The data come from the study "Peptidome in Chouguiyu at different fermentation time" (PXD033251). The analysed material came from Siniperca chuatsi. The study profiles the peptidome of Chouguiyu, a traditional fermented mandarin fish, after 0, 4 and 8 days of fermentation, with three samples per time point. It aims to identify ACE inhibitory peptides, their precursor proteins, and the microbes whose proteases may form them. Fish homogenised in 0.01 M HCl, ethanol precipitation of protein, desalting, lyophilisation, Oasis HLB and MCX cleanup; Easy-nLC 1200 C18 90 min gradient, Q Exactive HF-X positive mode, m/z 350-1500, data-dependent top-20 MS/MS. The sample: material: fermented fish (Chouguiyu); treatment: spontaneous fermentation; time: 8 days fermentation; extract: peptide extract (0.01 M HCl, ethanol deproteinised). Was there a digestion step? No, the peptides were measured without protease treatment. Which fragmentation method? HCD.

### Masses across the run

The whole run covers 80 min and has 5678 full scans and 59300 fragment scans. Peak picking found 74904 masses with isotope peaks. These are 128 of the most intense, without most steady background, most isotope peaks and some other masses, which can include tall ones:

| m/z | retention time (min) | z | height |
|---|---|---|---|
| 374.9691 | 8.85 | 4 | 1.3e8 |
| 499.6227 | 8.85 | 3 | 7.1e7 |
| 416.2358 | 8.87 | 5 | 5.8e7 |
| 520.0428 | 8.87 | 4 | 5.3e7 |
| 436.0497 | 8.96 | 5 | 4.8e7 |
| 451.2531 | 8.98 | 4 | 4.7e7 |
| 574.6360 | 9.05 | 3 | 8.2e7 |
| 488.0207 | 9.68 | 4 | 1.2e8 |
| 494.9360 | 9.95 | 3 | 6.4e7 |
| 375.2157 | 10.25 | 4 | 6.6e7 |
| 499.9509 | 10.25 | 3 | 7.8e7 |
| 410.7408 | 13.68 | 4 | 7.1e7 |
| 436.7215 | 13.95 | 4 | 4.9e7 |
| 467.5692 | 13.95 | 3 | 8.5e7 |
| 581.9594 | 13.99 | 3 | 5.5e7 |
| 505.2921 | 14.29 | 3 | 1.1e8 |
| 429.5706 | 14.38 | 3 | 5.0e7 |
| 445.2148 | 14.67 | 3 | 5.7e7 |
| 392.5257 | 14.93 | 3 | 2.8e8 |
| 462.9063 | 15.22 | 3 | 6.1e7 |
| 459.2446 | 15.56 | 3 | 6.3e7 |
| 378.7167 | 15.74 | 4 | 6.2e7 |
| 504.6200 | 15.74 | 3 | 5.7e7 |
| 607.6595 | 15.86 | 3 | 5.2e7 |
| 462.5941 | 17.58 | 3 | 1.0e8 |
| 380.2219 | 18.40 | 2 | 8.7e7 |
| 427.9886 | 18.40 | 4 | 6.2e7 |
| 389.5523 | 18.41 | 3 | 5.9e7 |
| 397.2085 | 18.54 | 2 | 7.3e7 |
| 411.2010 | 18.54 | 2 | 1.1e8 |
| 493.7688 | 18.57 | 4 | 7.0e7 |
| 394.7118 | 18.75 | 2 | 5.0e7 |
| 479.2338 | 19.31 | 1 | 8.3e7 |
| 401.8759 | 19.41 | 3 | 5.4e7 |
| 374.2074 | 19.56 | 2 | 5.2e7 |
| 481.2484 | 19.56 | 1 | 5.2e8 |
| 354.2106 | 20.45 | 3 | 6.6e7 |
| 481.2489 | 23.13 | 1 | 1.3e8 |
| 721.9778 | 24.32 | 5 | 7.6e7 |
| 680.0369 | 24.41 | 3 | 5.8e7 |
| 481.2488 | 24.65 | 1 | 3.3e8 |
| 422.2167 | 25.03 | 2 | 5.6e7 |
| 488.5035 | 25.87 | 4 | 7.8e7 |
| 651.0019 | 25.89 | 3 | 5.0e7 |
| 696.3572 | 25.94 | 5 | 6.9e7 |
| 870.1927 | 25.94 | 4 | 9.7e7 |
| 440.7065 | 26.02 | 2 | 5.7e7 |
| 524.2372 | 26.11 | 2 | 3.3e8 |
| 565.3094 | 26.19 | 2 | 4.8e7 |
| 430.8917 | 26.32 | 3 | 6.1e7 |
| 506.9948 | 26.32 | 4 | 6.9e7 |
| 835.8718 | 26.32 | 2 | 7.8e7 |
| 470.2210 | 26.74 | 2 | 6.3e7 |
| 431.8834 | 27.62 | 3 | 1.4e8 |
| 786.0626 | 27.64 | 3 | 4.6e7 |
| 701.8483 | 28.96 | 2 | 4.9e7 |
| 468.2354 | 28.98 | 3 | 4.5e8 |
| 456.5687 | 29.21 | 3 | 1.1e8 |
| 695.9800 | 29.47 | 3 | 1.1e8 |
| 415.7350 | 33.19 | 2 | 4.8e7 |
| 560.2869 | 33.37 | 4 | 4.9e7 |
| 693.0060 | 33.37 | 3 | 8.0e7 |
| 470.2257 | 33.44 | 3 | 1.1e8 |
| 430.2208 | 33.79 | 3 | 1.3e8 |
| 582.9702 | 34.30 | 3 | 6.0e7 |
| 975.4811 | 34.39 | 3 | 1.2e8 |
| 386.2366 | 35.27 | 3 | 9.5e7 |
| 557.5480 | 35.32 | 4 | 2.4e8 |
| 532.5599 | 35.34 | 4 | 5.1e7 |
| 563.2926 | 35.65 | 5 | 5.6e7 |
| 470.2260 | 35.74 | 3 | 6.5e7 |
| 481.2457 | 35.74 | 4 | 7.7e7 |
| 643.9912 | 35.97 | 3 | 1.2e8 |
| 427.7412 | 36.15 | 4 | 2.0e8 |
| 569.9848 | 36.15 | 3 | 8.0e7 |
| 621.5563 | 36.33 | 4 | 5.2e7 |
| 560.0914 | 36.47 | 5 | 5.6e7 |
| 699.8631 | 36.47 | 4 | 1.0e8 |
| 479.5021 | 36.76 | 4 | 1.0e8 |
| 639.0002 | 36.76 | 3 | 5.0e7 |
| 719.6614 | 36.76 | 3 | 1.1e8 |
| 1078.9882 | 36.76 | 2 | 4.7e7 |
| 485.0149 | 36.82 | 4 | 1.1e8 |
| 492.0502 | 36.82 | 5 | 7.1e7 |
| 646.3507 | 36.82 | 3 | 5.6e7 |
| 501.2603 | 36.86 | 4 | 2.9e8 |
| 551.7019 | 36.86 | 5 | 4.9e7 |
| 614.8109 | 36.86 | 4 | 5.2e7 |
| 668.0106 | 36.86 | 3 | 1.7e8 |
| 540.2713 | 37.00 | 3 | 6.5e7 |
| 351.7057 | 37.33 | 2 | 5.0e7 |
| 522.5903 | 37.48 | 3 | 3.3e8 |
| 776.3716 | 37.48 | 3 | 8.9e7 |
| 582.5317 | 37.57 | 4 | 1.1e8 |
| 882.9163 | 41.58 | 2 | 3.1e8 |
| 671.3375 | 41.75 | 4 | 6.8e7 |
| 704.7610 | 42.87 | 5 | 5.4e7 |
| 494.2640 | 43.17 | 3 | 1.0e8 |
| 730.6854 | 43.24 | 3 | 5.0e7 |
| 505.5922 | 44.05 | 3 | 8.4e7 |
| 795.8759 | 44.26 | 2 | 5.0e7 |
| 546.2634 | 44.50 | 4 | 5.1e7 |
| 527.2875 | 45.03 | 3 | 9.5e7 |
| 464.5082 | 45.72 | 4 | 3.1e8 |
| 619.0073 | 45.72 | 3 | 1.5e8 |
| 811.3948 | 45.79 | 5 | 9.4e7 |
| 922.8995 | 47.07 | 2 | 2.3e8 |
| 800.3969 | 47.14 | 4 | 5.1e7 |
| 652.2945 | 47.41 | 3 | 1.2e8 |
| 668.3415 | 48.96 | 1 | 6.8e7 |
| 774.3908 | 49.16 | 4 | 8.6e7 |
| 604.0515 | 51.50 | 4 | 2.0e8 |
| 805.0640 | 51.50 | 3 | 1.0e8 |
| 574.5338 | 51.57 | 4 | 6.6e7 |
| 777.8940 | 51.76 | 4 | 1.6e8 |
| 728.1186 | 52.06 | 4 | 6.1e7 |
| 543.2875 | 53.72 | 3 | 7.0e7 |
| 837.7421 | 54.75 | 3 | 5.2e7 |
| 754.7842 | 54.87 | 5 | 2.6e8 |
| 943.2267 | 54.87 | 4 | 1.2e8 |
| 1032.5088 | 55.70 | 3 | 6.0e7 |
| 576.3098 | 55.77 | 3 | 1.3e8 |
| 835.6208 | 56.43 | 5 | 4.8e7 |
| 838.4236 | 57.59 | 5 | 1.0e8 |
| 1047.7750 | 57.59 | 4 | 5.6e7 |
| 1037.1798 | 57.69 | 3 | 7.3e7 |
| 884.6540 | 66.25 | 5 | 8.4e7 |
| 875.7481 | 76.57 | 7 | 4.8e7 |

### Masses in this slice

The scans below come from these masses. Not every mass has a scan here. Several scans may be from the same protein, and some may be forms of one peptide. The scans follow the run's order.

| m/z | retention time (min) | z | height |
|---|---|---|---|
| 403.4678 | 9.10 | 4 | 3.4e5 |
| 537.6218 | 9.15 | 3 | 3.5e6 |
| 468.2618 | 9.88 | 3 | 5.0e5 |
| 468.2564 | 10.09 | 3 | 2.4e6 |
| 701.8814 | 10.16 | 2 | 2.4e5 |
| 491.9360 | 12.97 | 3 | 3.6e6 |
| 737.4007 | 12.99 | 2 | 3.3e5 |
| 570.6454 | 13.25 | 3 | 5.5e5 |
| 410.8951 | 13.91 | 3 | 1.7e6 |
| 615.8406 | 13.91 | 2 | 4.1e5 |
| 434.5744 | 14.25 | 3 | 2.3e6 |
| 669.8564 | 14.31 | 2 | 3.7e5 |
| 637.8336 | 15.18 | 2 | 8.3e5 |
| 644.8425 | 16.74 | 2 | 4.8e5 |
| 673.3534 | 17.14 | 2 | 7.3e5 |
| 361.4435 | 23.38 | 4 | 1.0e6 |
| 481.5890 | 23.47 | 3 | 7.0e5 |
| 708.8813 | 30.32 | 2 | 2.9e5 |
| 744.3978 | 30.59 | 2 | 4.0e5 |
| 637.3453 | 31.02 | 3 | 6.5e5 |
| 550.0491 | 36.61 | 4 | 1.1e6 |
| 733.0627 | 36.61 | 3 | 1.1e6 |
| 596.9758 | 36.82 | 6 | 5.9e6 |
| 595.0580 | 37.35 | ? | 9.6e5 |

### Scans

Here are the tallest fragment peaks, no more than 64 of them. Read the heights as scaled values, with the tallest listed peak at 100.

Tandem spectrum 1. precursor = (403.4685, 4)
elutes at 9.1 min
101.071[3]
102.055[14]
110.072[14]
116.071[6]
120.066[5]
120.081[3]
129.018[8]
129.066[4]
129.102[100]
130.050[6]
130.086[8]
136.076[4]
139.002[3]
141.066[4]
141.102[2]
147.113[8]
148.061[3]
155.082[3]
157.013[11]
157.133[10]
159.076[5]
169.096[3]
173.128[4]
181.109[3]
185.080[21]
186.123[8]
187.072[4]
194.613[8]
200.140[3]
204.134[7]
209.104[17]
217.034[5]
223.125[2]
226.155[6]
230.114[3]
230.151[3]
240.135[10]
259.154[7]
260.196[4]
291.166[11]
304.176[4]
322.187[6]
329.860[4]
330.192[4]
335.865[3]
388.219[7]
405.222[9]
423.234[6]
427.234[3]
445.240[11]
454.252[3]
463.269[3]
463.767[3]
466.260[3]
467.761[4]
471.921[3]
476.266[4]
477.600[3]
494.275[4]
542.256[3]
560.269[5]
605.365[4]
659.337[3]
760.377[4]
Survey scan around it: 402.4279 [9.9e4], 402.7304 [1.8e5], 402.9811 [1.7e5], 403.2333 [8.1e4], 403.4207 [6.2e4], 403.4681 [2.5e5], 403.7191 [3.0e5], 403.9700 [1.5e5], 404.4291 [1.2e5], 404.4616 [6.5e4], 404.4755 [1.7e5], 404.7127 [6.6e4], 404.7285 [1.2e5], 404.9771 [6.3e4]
Top hit: HAITATQKTVDGPSGK
Reliability: 99%
Source protein: Glyceraldehyde-3-phosphate dehydrogenase (D7RF66, Siniperca chuatsi)
Identified fragments: 147.113 [y1]; 204.134 [y2]; 291.166 [y3]; 388.219 [y4]; 194.613 [y4++]; 445.240 [y5]; 223.125 [y5++]; 560.269 [y6]; 659.337 [y7]; 760.377 [y8]; 209.104 [b2]; 322.187 [b3]; 423.234 [b4]; 494.275 [b5]; 129.102 [y1-H2O]; 130.086 [y1-NH3]; 186.123 [y2-H2O]; 427.234 [y5-H2O]; 542.256 [y6-H2O]; 304.176 [b3-H2O]; 405.222 [b4-H2O]; 476.266 [b5-H2O]; 467.761 [b9-H2O++]; 181.109 [a2]; 101.071 [Imm-Q]; 110.072 [Imm-H]

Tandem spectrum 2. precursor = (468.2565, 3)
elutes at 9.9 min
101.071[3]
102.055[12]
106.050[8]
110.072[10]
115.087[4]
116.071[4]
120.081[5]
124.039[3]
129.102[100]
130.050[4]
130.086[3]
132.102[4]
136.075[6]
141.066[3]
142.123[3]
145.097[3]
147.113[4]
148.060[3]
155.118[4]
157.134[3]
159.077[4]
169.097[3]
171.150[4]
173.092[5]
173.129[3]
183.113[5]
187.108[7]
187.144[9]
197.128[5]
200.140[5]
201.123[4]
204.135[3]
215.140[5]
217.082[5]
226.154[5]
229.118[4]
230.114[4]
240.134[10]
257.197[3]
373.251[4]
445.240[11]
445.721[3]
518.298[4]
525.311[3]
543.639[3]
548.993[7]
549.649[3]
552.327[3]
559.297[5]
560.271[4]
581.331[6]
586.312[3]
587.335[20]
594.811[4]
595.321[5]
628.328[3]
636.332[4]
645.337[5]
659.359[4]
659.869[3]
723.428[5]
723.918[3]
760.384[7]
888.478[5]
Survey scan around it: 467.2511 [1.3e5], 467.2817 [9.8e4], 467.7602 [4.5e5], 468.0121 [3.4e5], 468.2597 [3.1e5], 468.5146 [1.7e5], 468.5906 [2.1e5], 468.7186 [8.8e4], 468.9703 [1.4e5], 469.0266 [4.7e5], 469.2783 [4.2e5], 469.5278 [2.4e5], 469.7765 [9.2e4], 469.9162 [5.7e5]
Against scan 1, this peptide measures about 208.10 Da lighter. Shared peaks include that scan's y1, y2, y5, y6 and y8. Moved by the same mass: scan 1's b4 to 215.140 (b2 here).
Top hit: ITATQKTVDGPSGK
Reliability: 99%
Source protein: Glyceraldehyde-3-phosphate dehydrogenase (D7RF66, Siniperca chuatsi)
Identified fragments: 147.113 [y1]; 204.135 [y2]; 445.240 [y5]; 560.271 [y6]; 760.384 [y8]; 888.478 [y9]; 559.297 [y11++]; 594.811 [y12++]; 645.337 [y13++]; 215.140 [b2]; 129.102 [y1-H2O]; 130.086 [y1-NH3]; 187.108 [y2-NH3]; 636.332 [y13-H2O++]; 197.128 [b2-H2O]; 187.144 [a2]; 101.071 [Imm-Q]

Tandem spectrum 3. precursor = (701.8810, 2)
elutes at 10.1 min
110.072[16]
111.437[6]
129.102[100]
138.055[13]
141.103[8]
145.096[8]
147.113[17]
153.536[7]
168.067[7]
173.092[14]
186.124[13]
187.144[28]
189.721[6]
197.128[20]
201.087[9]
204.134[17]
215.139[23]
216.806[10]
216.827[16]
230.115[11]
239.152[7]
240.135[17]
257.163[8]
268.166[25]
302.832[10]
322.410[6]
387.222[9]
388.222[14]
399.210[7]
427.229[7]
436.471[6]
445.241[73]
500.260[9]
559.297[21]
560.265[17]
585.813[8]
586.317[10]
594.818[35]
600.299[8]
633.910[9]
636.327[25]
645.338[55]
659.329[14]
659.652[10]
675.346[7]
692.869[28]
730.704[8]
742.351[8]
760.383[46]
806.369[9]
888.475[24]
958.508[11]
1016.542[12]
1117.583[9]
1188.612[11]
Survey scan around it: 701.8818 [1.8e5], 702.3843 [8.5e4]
The same neutral mass as scan 2, at another charge and at about the same time. Recurring here: that scan's y2, y5, y6, y8, y9, y11++, y12++ and y13++.
Top hit: ITATQKTVDGPSGK
Reliability: 99%
Source protein: Glyceraldehyde-3-phosphate dehydrogenase (D7RF66, Siniperca chuatsi)
Identified fragments: 147.113 [y1]; 204.134 [y2]; 388.222 [y4]; 445.241 [y5]; 560.265 [y6]; 659.329 [y7]; 760.383 [y8]; 888.475 [y9]; 1016.542 [y10]; 1117.583 [y11]; 559.297 [y11++]; 1188.612 [y12]; 594.818 [y12++]; 645.338 [y13++]; 215.139 [b2]; 387.222 [b4]; 958.508 [b9]; 129.102 [y1-H2O]; 186.124 [y2-H2O]; 427.229 [y5-H2O]; 500.260 [y10-NH3++]; 585.813 [y12-H2O++]; 636.327 [y13-H2O++]; 197.128 [b2-H2O]; 268.166 [b3-H2O]; 187.144 [a2]; 692.869 [prec-H2O++]; 145.096 [int(TA-CO)]; 173.092 [int(TA)]; 230.115 [int(TQ)]; 257.163 [int(QK)]; 586.317 [y12-H2O++ isotope]

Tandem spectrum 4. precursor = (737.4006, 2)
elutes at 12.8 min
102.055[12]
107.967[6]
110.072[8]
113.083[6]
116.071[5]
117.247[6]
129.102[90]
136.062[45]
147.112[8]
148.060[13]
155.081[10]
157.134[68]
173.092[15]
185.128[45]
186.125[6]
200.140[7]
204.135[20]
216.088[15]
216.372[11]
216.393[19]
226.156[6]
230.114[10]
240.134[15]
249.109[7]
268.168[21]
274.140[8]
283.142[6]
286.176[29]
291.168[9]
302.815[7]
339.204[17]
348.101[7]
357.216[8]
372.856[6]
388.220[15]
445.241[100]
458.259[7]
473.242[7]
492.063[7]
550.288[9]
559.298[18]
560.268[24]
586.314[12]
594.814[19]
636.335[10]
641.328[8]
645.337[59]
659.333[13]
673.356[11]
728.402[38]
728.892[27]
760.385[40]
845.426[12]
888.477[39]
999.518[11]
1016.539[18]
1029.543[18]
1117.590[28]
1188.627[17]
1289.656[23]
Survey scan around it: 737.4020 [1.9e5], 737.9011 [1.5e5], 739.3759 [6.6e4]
Against scan 2, this peptide measures about 71.04 Da heavier. The peaks in common include that scan's y2, y5, y6, y8, y9, y11++, y12++ and y13++. Moved by the same mass: that scan's b2 to 286.176 (b3 here).
Top hit: AITATQKTVDGPSGK
Reliability: 99%
Source protein: Glyceraldehyde-3-phosphate dehydrogenase (D7RF66, Siniperca chuatsi)
Identified fragments: 147.112 [y1]; 204.135 [y2]; 291.168 [y3]; 388.220 [y4]; 445.241 [y5]; 560.268 [y6]; 659.333 [y7]; 760.385 [y8]; 888.477 [y9]; 1016.539 [y10]; 1117.590 [y11]; 559.298 [y11++]; 1188.627 [y12]; 594.814 [y12++]; 1289.656 [y13]; 645.337 [y13++]; 185.128 [b2]; 286.176 [b3]; 357.216 [b4]; 458.259 [b5]; 586.314 [b6]; 1029.543 [b10]; 129.102 [y1-H2O]; 186.125 [y2-H2O]; 274.140 [y3-NH3]; 641.328 [y7-H2O]; 999.518 [y10-NH3]; 550.288 [y11-H2O++]; 636.335 [y13-H2O++]; 268.168 [b3-H2O]; 339.204 [b4-H2O]; 157.134 [a2]; 728.402 [prec-H2O++]; 728.892 [prec-NH3++]; 155.081 [int(GP)]; 173.092 [int(TA)]; 230.114 [int(TQ)]

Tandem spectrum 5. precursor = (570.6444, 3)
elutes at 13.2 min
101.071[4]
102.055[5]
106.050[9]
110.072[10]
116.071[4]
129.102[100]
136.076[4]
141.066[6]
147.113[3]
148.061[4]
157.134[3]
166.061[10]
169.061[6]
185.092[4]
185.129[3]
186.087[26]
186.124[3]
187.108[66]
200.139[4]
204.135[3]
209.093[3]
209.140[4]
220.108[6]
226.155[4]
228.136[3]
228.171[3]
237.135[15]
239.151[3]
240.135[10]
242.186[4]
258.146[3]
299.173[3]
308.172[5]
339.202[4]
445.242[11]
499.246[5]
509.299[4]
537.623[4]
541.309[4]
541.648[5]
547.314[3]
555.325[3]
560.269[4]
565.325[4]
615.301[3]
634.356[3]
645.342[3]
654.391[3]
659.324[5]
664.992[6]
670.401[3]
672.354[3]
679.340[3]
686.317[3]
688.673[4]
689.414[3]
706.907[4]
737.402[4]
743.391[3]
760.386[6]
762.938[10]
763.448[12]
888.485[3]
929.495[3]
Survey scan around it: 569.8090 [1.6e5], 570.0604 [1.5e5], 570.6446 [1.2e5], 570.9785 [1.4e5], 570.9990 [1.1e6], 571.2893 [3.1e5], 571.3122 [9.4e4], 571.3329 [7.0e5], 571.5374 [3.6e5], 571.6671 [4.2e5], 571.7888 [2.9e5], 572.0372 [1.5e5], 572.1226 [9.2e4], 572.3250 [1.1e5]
Compared with scan 1, the neutral mass is about 99.07 Da heavier. The peaks in common include that scan's y1, y2, y5, y6 and y8. Shifted by that mass: that scan's b2 to 308.172 (b3 here).
Top hit: VHAITATQKTVDGPSGK
Reliability: 99%
Source protein: Glyceraldehyde-3-phosphate dehydrogenase (D7RF66, Siniperca chuatsi)
Identified fragments: 147.113 [y1]; 204.135 [y2]; 445.242 [y5]; 560.269 [y6]; 760.386 [y8]; 888.485 [y9]; 645.342 [y13++]; 737.402 [y15++]; 537.623 [y16+++]; 237.135 [b2]; 308.172 [b3]; 129.102 [y1-H2O]; 186.124 [y2-H2O]; 187.108 [y2-NH3]; 209.140 [a2]; 101.071 [Imm-Q]; 110.072 [Imm-H]
Probably co-isolated: ANLKQVKKEVKEEPA (3+), giving 186.087 [b2]; 299.173 [b3]; 555.325 [b5]; 672.354 [y6]; 929.495 [y8]

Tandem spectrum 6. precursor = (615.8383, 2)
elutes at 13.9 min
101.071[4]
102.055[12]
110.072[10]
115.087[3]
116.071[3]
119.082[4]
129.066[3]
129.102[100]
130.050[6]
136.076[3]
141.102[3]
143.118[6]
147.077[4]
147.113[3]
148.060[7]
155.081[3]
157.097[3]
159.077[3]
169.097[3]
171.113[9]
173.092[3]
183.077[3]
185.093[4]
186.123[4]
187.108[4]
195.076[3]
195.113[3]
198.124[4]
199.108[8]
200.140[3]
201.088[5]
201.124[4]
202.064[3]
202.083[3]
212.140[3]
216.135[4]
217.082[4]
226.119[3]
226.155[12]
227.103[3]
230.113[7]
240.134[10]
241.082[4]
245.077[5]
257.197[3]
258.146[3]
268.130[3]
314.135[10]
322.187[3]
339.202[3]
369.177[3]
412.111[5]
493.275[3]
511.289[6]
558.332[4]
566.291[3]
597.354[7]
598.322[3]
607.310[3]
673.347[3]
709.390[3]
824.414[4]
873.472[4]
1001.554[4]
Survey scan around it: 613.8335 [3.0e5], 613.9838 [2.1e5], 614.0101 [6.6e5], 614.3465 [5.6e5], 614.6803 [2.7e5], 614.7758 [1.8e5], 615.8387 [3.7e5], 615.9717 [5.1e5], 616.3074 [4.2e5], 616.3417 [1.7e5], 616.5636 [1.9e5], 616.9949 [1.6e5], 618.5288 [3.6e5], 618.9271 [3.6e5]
Top hit: TQKTVDGPSGKL
Reliability: 90%
Source protein: Glyceraldehyde-3-phosphate dehydrogenase (D7RF66, Siniperca chuatsi)
Identified fragments: 873.472 [y9]; 1001.554 [y10]; 230.113 [b2]; 558.332 [b5]; 673.347 [b6]; 101.071 [Imm-Q]

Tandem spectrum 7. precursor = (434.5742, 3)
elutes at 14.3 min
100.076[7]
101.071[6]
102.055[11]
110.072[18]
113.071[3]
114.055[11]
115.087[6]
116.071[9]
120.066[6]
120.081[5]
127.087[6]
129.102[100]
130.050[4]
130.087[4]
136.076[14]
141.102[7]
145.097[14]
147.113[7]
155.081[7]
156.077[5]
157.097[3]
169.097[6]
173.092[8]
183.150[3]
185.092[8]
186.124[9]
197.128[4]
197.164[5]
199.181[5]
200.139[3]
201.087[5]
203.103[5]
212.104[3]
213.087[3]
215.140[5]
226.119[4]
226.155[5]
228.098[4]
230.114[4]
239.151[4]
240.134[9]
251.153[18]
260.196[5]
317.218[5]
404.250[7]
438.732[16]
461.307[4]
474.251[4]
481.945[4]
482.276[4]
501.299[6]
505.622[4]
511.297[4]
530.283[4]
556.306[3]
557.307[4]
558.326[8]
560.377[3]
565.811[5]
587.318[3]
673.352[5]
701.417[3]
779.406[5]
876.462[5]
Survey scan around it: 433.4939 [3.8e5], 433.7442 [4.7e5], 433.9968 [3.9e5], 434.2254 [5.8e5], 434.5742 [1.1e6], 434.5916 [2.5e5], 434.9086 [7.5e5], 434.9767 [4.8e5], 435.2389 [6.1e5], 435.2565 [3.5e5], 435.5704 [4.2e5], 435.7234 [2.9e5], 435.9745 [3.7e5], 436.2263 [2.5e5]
Top hit: ATQKTVDGPSGKL
Reliability: 99%
Source protein: Glyceraldehyde-3-phosphate dehydrogenase (D7RF66, Siniperca chuatsi)
Identified fragments: 260.196 [y2]; 317.218 [y3]; 404.250 [y4]; 501.299 [y5]; 251.153 [y5++]; 558.326 [y6]; 673.352 [y7]; 173.092 [b2]; 556.306 [y11-H2O++]; 155.081 [b2-H2O]; 145.097 [a2]; 101.071 [Imm-Q]

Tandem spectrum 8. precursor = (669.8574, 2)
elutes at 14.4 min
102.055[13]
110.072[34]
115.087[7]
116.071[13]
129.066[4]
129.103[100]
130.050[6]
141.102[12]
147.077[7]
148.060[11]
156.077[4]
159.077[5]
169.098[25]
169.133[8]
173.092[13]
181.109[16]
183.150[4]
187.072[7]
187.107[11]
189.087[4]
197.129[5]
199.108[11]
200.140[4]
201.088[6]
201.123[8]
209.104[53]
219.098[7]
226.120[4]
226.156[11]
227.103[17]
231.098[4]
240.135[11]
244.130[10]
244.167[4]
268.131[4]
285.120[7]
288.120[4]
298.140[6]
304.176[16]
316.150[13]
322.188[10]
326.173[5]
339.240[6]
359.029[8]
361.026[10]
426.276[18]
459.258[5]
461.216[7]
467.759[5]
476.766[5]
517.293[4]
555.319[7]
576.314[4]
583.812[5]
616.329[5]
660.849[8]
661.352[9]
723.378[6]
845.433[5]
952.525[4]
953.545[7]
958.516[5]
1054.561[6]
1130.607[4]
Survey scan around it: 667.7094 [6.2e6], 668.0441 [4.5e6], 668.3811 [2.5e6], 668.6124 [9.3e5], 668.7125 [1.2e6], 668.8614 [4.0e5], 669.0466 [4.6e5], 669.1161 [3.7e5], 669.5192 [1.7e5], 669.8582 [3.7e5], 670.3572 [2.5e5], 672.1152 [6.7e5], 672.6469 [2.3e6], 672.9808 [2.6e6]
Relative to scan 1, this peptide measures about 272.14 Da lighter. Recurring here: that scan's b2 and b3. Shifted by that mass: that scan's y4 to 116.071 (y1 here), y5 to 173.092 (y2 here), y6 to 288.120 (y3 here).
Top hit: HAITATQKTVDGP
Reliability: 99%
Source protein: Glyceraldehyde-3-phosphate dehydrogenase (D7RF66, Siniperca chuatsi)
Identified fragments: 116.071 [y1]; 173.092 [y2]; 288.120 [y3]; 616.329 [y6]; 845.433 [y8]; 1130.607 [y11]; 209.104 [b2]; 322.188 [b3]; 723.378 [b7]; 952.525 [b9]; 476.766 [b9++]; 583.812 [b11++]; 304.176 [b3-H2O]; 467.759 [b9-H2O++]; 517.293 [b10-H2O++]; 181.109 [a2]; 660.849 [prec-H2O++]; 298.140 [int(TVD-H2O)]; 316.150 [int(TVD)]; 459.258 [int(TQKT)]; 110.072 [Imm-H]; 661.352 [prec-H2O++ isotope]

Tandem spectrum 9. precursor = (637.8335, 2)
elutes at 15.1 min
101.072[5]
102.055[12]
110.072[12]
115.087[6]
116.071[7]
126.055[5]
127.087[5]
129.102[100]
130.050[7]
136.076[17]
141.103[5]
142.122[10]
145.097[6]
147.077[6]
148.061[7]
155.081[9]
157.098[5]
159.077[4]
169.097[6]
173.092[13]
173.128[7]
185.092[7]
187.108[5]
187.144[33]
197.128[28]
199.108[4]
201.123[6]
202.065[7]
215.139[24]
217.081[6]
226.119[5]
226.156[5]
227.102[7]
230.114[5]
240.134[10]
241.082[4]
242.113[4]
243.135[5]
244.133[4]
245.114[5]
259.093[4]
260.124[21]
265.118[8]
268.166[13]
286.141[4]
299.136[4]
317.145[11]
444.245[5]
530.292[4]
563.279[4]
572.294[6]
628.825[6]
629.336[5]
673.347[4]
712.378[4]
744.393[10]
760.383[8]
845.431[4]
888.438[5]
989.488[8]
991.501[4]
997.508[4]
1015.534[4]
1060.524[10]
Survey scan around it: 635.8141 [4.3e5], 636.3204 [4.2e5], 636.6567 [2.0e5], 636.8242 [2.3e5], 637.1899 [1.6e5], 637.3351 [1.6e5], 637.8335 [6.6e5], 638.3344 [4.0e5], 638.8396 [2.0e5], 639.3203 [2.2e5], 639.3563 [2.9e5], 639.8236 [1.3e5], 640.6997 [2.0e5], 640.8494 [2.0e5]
Relative to scan 3, this peptide measures about 128.10 Da lighter. Recurring here: that scan's b2. Shifted by that mass: that scan's y4 to 260.124 (y3 here), y5 to 317.145 (y4 here), y9 to 760.383 (y8 here), y10 to 888.438 (y9 here), y11 to 989.488 (y10 here).
Top hit: ITATQKTVDGPSG
Reliability: 98%
Source protein: Glyceraldehyde-3-phosphate dehydrogenase (D7RF66, Siniperca chuatsi)
Identified fragments: 260.124 [y3]; 317.145 [y4]; 760.383 [y8]; 888.438 [y9]; 989.488 [y10]; 1060.524 [y11]; 215.139 [b2]; 1015.534 [b10]; 242.113 [y3-H2O]; 299.136 [y4-H2O]; 197.128 [b2-H2O]; 268.166 [b3-H2O]; 187.144 [a2]; 628.825 [prec-H2O++]; 444.245 [int(KTVD)]; 101.072 [Imm-Q]

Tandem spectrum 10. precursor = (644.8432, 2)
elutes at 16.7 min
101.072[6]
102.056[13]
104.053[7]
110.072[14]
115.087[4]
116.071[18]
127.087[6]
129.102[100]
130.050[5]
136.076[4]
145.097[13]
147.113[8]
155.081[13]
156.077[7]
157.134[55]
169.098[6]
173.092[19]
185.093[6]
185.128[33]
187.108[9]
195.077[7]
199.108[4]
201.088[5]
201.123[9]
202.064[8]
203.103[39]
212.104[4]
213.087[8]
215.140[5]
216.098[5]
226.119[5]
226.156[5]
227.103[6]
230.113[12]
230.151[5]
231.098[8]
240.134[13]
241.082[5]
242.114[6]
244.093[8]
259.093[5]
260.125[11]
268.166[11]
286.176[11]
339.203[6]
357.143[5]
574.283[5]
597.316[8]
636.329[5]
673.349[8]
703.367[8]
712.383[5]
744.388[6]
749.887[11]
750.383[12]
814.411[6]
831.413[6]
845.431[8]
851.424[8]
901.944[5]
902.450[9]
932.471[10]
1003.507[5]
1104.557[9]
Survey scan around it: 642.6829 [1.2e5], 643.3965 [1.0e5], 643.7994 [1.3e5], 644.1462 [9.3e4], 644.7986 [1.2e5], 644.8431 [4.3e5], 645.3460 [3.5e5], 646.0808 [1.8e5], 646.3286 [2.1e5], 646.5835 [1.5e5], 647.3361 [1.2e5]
Relative to scan 4, the neutral mass is about 185.11 Da lighter. Shared peaks include that scan's b2 and b3. Shifted by that mass: that scan's y4 to 203.103 (y2 here), y5 to 260.125 (y3 here), y9 to 703.367 (y7 here), y10 to 831.413 (y8 here), y11 to 932.471 (y9 here).
Top hit: AITATQKTVDGPS
Reliability: 99%
Source protein: Glyceraldehyde-3-phosphate dehydrogenase (D7RF66, Siniperca chuatsi)
Identified fragments: 203.103 [y2]; 260.125 [y3]; 703.367 [y7]; 831.413 [y8]; 932.471 [y9]; 1003.507 [y10]; 1104.557 [y11]; 185.128 [b2]; 286.176 [b3]; 185.093 [y2-H2O]; 242.114 [y3-H2O]; 357.143 [y4-H2O]; 268.166 [b3-H2O]; 339.203 [b4-H2O]; 157.134 [a2]; 636.329 [prec-NH3++]; 101.072 [Imm-Q]

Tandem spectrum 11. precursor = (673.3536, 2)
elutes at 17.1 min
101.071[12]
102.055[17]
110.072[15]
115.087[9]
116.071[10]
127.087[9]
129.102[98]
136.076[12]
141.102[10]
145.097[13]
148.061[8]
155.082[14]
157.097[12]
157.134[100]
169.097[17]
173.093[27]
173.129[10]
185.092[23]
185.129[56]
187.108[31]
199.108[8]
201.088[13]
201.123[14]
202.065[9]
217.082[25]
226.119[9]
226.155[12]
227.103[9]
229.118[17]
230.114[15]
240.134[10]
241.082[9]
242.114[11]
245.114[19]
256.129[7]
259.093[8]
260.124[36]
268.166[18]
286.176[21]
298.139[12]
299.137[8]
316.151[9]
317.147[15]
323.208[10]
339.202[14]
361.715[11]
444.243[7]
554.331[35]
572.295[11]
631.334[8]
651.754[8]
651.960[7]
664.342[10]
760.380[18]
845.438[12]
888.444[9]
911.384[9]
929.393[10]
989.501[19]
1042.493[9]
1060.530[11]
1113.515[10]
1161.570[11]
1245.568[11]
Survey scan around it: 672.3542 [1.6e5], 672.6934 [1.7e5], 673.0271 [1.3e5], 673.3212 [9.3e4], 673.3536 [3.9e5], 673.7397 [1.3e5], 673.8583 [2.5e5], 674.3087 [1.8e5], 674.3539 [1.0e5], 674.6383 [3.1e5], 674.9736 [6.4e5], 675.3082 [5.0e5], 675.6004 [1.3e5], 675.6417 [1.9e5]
Against scan 10, this peptide measures about 57.02 Da heavier. Shared peaks include that scan's b2 and b3. Moved by the same mass: that scan's y2 to 260.124 (y3 here), y3 to 317.147 (y4 here), y7 to 760.380 (y8 here), y8 to 888.444 (y9 here), y9 to 989.501 (y10 here).
Top hit: AITATQKTVDGPSG
Reliability: 99%
Source protein: Glyceraldehyde-3-phosphate dehydrogenase (D7RF66, Siniperca chuatsi)
Identified fragments: 260.124 [y3]; 317.147 [y4]; 760.380 [y8]; 888.444 [y9]; 989.501 [y10]; 1060.530 [y11]; 1161.570 [y12]; 185.129 [b2]; 286.176 [b3]; 242.114 [y3-H2O]; 299.137 [y4-H2O]; 268.166 [b3-H2O]; 339.202 [b4-H2O]; 157.134 [a2]; 664.342 [prec-H2O++]; 298.139 [int(TVD-H2O)]; 316.151 [int(TVD)]; 444.243 [int(KTVD)]; 101.071 [Imm-Q]

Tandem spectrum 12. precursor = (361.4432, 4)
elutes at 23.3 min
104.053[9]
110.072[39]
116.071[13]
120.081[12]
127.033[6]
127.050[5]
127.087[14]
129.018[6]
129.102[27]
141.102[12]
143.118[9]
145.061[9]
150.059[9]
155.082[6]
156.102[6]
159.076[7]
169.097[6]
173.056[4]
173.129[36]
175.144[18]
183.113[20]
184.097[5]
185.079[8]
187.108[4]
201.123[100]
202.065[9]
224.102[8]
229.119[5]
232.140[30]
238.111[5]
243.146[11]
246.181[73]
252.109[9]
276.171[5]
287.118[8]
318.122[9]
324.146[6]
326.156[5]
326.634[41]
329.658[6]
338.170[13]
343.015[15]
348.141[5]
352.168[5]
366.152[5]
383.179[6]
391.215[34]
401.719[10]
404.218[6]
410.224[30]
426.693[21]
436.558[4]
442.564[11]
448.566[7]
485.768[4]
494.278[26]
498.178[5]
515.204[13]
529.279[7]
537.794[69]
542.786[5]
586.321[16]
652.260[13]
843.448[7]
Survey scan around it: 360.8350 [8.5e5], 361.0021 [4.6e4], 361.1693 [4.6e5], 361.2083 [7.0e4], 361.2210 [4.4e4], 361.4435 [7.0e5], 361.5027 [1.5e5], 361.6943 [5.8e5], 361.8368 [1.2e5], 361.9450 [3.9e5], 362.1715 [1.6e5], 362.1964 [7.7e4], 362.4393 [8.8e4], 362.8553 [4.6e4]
Top hit: VDGPSGKLWRDGR
Reliability: 99%
Source protein: Glyceraldehyde-3-phosphate dehydrogenase (D7RF66, Siniperca chuatsi)
Identified fragments: 232.140 [y2]; 401.719 [y6++]; 494.278 [y8++]; 537.794 [y9++]; 586.321 [y10++]; 391.215 [y10+++]; 410.224 [y11+++]; 448.566 [y12+++]; 485.768 [y8-NH3++]; 529.279 [y9-NH3++]; 187.108 [a2]

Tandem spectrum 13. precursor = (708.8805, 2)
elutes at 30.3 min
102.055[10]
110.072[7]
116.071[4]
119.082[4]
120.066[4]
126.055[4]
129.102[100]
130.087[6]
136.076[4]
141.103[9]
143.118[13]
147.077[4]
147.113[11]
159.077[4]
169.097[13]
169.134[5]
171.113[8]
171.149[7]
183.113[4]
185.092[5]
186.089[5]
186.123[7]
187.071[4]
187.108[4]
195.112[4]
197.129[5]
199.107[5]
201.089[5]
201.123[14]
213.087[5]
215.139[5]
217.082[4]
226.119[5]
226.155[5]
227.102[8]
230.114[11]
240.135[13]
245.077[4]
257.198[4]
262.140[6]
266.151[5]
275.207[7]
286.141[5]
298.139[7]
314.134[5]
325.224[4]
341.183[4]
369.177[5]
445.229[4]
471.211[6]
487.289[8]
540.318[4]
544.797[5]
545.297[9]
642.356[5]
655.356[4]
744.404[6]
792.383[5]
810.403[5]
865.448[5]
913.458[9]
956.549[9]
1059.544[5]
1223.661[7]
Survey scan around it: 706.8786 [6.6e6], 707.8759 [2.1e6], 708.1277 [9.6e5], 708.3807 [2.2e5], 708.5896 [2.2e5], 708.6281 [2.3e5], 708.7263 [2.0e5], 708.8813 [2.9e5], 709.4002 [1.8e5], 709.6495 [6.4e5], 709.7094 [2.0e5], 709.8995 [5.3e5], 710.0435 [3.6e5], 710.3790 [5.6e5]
Top hit: TQKTVDGPSGKLW
Reliability: 90%
Source protein: Glyceraldehyde-3-phosphate dehydrogenase (D7RF66, Siniperca chuatsi)
Identified fragments: 744.404 [y7]; 1059.544 [y10]; 230.114 [b2]; 213.087 [b2-NH3]; 341.183 [b3-NH3]; 540.318 [b5-H2O]; 810.403 [b8-NH3]

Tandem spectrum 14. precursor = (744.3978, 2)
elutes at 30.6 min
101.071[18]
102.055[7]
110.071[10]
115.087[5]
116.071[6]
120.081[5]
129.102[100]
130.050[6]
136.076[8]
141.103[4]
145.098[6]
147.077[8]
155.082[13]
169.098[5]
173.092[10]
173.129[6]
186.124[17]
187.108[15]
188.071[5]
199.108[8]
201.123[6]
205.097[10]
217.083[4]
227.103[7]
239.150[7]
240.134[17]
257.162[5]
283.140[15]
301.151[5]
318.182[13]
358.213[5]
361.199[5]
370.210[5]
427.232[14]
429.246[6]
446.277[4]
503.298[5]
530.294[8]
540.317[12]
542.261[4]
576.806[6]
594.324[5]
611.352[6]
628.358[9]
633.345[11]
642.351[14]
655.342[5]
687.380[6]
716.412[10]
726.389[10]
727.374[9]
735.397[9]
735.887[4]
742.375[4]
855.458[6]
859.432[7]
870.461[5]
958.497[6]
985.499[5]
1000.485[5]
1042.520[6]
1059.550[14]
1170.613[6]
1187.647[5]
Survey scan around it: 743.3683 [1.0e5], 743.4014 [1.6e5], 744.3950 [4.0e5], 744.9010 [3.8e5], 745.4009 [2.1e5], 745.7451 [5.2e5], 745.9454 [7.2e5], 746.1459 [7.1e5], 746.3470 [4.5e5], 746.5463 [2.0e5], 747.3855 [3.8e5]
Against scan 7, the neutral mass is about 186.08 Da heavier. Recurring here: that scan's b2. Moved by the same mass: scan 7's y2 to 446.277 (y3 here), y3 to 503.298 (y4 here), y5 to 687.380 (y6 here), y7 to 859.432 (y8 here).
Top hit: ATQKTVDGPSGKLW
Reliability: 99%
Source protein: Glyceraldehyde-3-phosphate dehydrogenase (D7RF66, Siniperca chuatsi)
Identified fragments: 205.097 [y1]; 318.182 [y2]; 446.277 [y3]; 503.298 [y4]; 687.380 [y6]; 859.432 [y8]; 958.497 [y9]; 1059.550 [y10]; 1187.647 [y11]; 594.324 [y11++]; 173.092 [b2]; 301.151 [b3]; 429.246 [b4]; 530.294 [b5]; 985.499 [b10]; 1042.520 [b11]; 1170.613 [b12]; 642.351 [b13++]; 155.082 [b2-H2O]; 283.140 [b3-H2O]; 611.352 [b6-H2O]; 576.806 [b12-H2O++]; 633.345 [b13-H2O++]; 145.098 [a2]; 735.397 [prec-H2O++]; 735.887 [prec-NH3++]; 370.210 [int(PSGK)]; 101.071 [Imm-Q]

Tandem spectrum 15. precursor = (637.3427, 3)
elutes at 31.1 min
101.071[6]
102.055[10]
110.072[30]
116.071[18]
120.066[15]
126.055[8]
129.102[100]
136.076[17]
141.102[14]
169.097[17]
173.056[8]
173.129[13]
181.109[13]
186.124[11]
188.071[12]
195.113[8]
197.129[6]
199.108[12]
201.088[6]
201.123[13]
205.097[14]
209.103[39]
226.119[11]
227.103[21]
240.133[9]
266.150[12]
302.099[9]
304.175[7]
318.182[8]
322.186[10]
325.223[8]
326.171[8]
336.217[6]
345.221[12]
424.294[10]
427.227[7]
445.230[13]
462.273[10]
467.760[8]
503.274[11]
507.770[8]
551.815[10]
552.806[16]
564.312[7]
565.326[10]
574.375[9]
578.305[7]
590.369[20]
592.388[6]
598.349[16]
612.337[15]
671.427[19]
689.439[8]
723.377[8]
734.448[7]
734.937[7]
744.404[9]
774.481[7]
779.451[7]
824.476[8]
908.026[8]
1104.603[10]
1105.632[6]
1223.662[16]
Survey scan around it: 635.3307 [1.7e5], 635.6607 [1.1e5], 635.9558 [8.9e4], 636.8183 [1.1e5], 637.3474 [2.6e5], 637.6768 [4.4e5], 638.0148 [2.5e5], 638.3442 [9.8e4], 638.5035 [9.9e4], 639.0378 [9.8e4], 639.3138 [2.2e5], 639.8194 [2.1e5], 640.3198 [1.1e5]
Relative to scan 1, this peptide measures about 299.16 Da heavier. The peaks in common include scan 1's b2 and b3. Moved by the same mass: that scan's y5 to 744.404 (y7 here).
Top hit: HAITATQKTVDGPSGKLW
Reliability: 90%
Source protein: Glyceraldehyde-3-phosphate dehydrogenase (D7RF66, Siniperca chuatsi)
Identified fragments: 205.097 [y1]; 318.182 [y2]; 744.404 [y7]; 209.103 [b2]; 322.186 [b3]; 723.377 [b7]; 304.175 [b3-H2O]; 467.760 [b9-H2O++]; 181.109 [a2]; 101.071 [Imm-Q]; 110.072 [Imm-H]

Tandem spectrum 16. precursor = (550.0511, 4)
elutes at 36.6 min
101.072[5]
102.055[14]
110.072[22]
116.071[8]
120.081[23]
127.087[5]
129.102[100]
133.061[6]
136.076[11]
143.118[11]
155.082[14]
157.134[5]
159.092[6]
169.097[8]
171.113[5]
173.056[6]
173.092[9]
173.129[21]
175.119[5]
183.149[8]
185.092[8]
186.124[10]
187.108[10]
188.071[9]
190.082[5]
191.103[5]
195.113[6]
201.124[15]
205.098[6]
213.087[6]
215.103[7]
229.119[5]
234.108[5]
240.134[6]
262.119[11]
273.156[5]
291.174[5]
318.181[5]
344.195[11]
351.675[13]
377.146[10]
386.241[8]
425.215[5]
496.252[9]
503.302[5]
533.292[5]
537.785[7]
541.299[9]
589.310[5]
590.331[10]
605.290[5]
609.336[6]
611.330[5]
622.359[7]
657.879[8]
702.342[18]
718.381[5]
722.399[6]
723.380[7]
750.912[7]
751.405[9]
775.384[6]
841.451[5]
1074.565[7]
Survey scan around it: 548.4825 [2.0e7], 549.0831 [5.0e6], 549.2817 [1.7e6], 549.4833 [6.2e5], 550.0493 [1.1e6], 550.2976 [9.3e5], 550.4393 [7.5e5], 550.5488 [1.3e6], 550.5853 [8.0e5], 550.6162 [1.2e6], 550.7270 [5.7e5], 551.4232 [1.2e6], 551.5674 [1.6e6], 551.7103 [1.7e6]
Against scan 14, the neutral mass is about 709.39 Da heavier. The peaks in common include scan 14's y1, y2 and y4.
Top hit: STVHAITATQKTVDGPSGKLW
Reliability: 90%
Source protein: Glyceraldehyde-3-phosphate dehydrogenase (D7RF66, Siniperca chuatsi)
Identified fragments: 205.098 [y1]; 318.181 [y2]; 503.302 [y4]; 590.331 [y5]; 344.195 [y6++]; 425.215 [b4]; 496.252 [b5]; 609.336 [b6]; 611.330 [b12-H2O++]; 718.381 [b14-H2O++]; 101.072 [Imm-Q]; 110.072 [Imm-H]; 159.092 [Imm-W]

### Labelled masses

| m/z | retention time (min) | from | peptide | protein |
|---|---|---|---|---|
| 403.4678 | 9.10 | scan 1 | HAITATQKTVDGPSGK | Glyceraldehyde-3-phosphate dehydrogenase (D7RF66) |
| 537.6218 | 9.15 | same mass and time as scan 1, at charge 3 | HAITATQKTVDGPSGK | Glyceraldehyde-3-phosphate dehydrogenase (D7RF66) |
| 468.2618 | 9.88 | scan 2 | ITATQKTVDGPSGK | Glyceraldehyde-3-phosphate dehydrogenase (D7RF66) |
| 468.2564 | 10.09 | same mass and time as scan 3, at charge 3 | ITATQKTVDGPSGK | Glyceraldehyde-3-phosphate dehydrogenase (D7RF66) |
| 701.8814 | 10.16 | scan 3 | ITATQKTVDGPSGK | Glyceraldehyde-3-phosphate dehydrogenase (D7RF66) |
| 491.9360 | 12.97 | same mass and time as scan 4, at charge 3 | AITATQKTVDGPSGK | Glyceraldehyde-3-phosphate dehydrogenase (D7RF66) |
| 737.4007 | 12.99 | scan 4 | AITATQKTVDGPSGK | Glyceraldehyde-3-phosphate dehydrogenase (D7RF66) |
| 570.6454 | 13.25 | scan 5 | VHAITATQKTVDGPSGK | Glyceraldehyde-3-phosphate dehydrogenase (D7RF66) |
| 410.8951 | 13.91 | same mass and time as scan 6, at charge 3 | TQKTVDGPSGKL | Glyceraldehyde-3-phosphate dehydrogenase (D7RF66) |
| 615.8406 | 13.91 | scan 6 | TQKTVDGPSGKL | Glyceraldehyde-3-phosphate dehydrogenase (D7RF66) |
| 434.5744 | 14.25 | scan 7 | ATQKTVDGPSGKL | Glyceraldehyde-3-phosphate dehydrogenase (D7RF66) |
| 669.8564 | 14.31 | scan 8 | HAITATQKTVDGP | Glyceraldehyde-3-phosphate dehydrogenase (D7RF66) |
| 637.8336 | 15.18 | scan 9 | ITATQKTVDGPSG | Glyceraldehyde-3-phosphate dehydrogenase (D7RF66) |
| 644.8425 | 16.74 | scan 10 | AITATQKTVDGPS | Glyceraldehyde-3-phosphate dehydrogenase (D7RF66) |
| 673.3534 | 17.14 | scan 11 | AITATQKTVDGPSG | Glyceraldehyde-3-phosphate dehydrogenase (D7RF66) |
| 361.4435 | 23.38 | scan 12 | VDGPSGKLWRDGR | Glyceraldehyde-3-phosphate dehydrogenase (D7RF66) |
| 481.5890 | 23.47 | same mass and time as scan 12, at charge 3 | VDGPSGKLWRDGR | Glyceraldehyde-3-phosphate dehydrogenase (D7RF66) |
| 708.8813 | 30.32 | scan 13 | TQKTVDGPSGKLW | Glyceraldehyde-3-phosphate dehydrogenase (D7RF66) |
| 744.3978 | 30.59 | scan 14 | ATQKTVDGPSGKLW | Glyceraldehyde-3-phosphate dehydrogenase (D7RF66) |
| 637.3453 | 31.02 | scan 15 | HAITATQKTVDGPSGKLW | Glyceraldehyde-3-phosphate dehydrogenase (D7RF66) |
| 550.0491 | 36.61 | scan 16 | STVHAITATQKTVDGPSGKLW | Glyceraldehyde-3-phosphate dehydrogenase (D7RF66) |
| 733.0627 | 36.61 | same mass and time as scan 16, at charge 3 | STVHAITATQKTVDGPSGKLW | Glyceraldehyde-3-phosphate dehydrogenase (D7RF66) |
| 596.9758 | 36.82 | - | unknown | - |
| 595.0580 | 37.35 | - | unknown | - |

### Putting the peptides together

- Scans 1, 2, 3, 4, 5, 6, 7, 8, 9, 10, 11, 12, 13, 14, 15 and 16: 15 peptides of Glyceraldehyde-3-phosphate dehydrogenase (D7RF66, Siniperca chuatsi). These scans cover residues 174-198 of its 333 residues.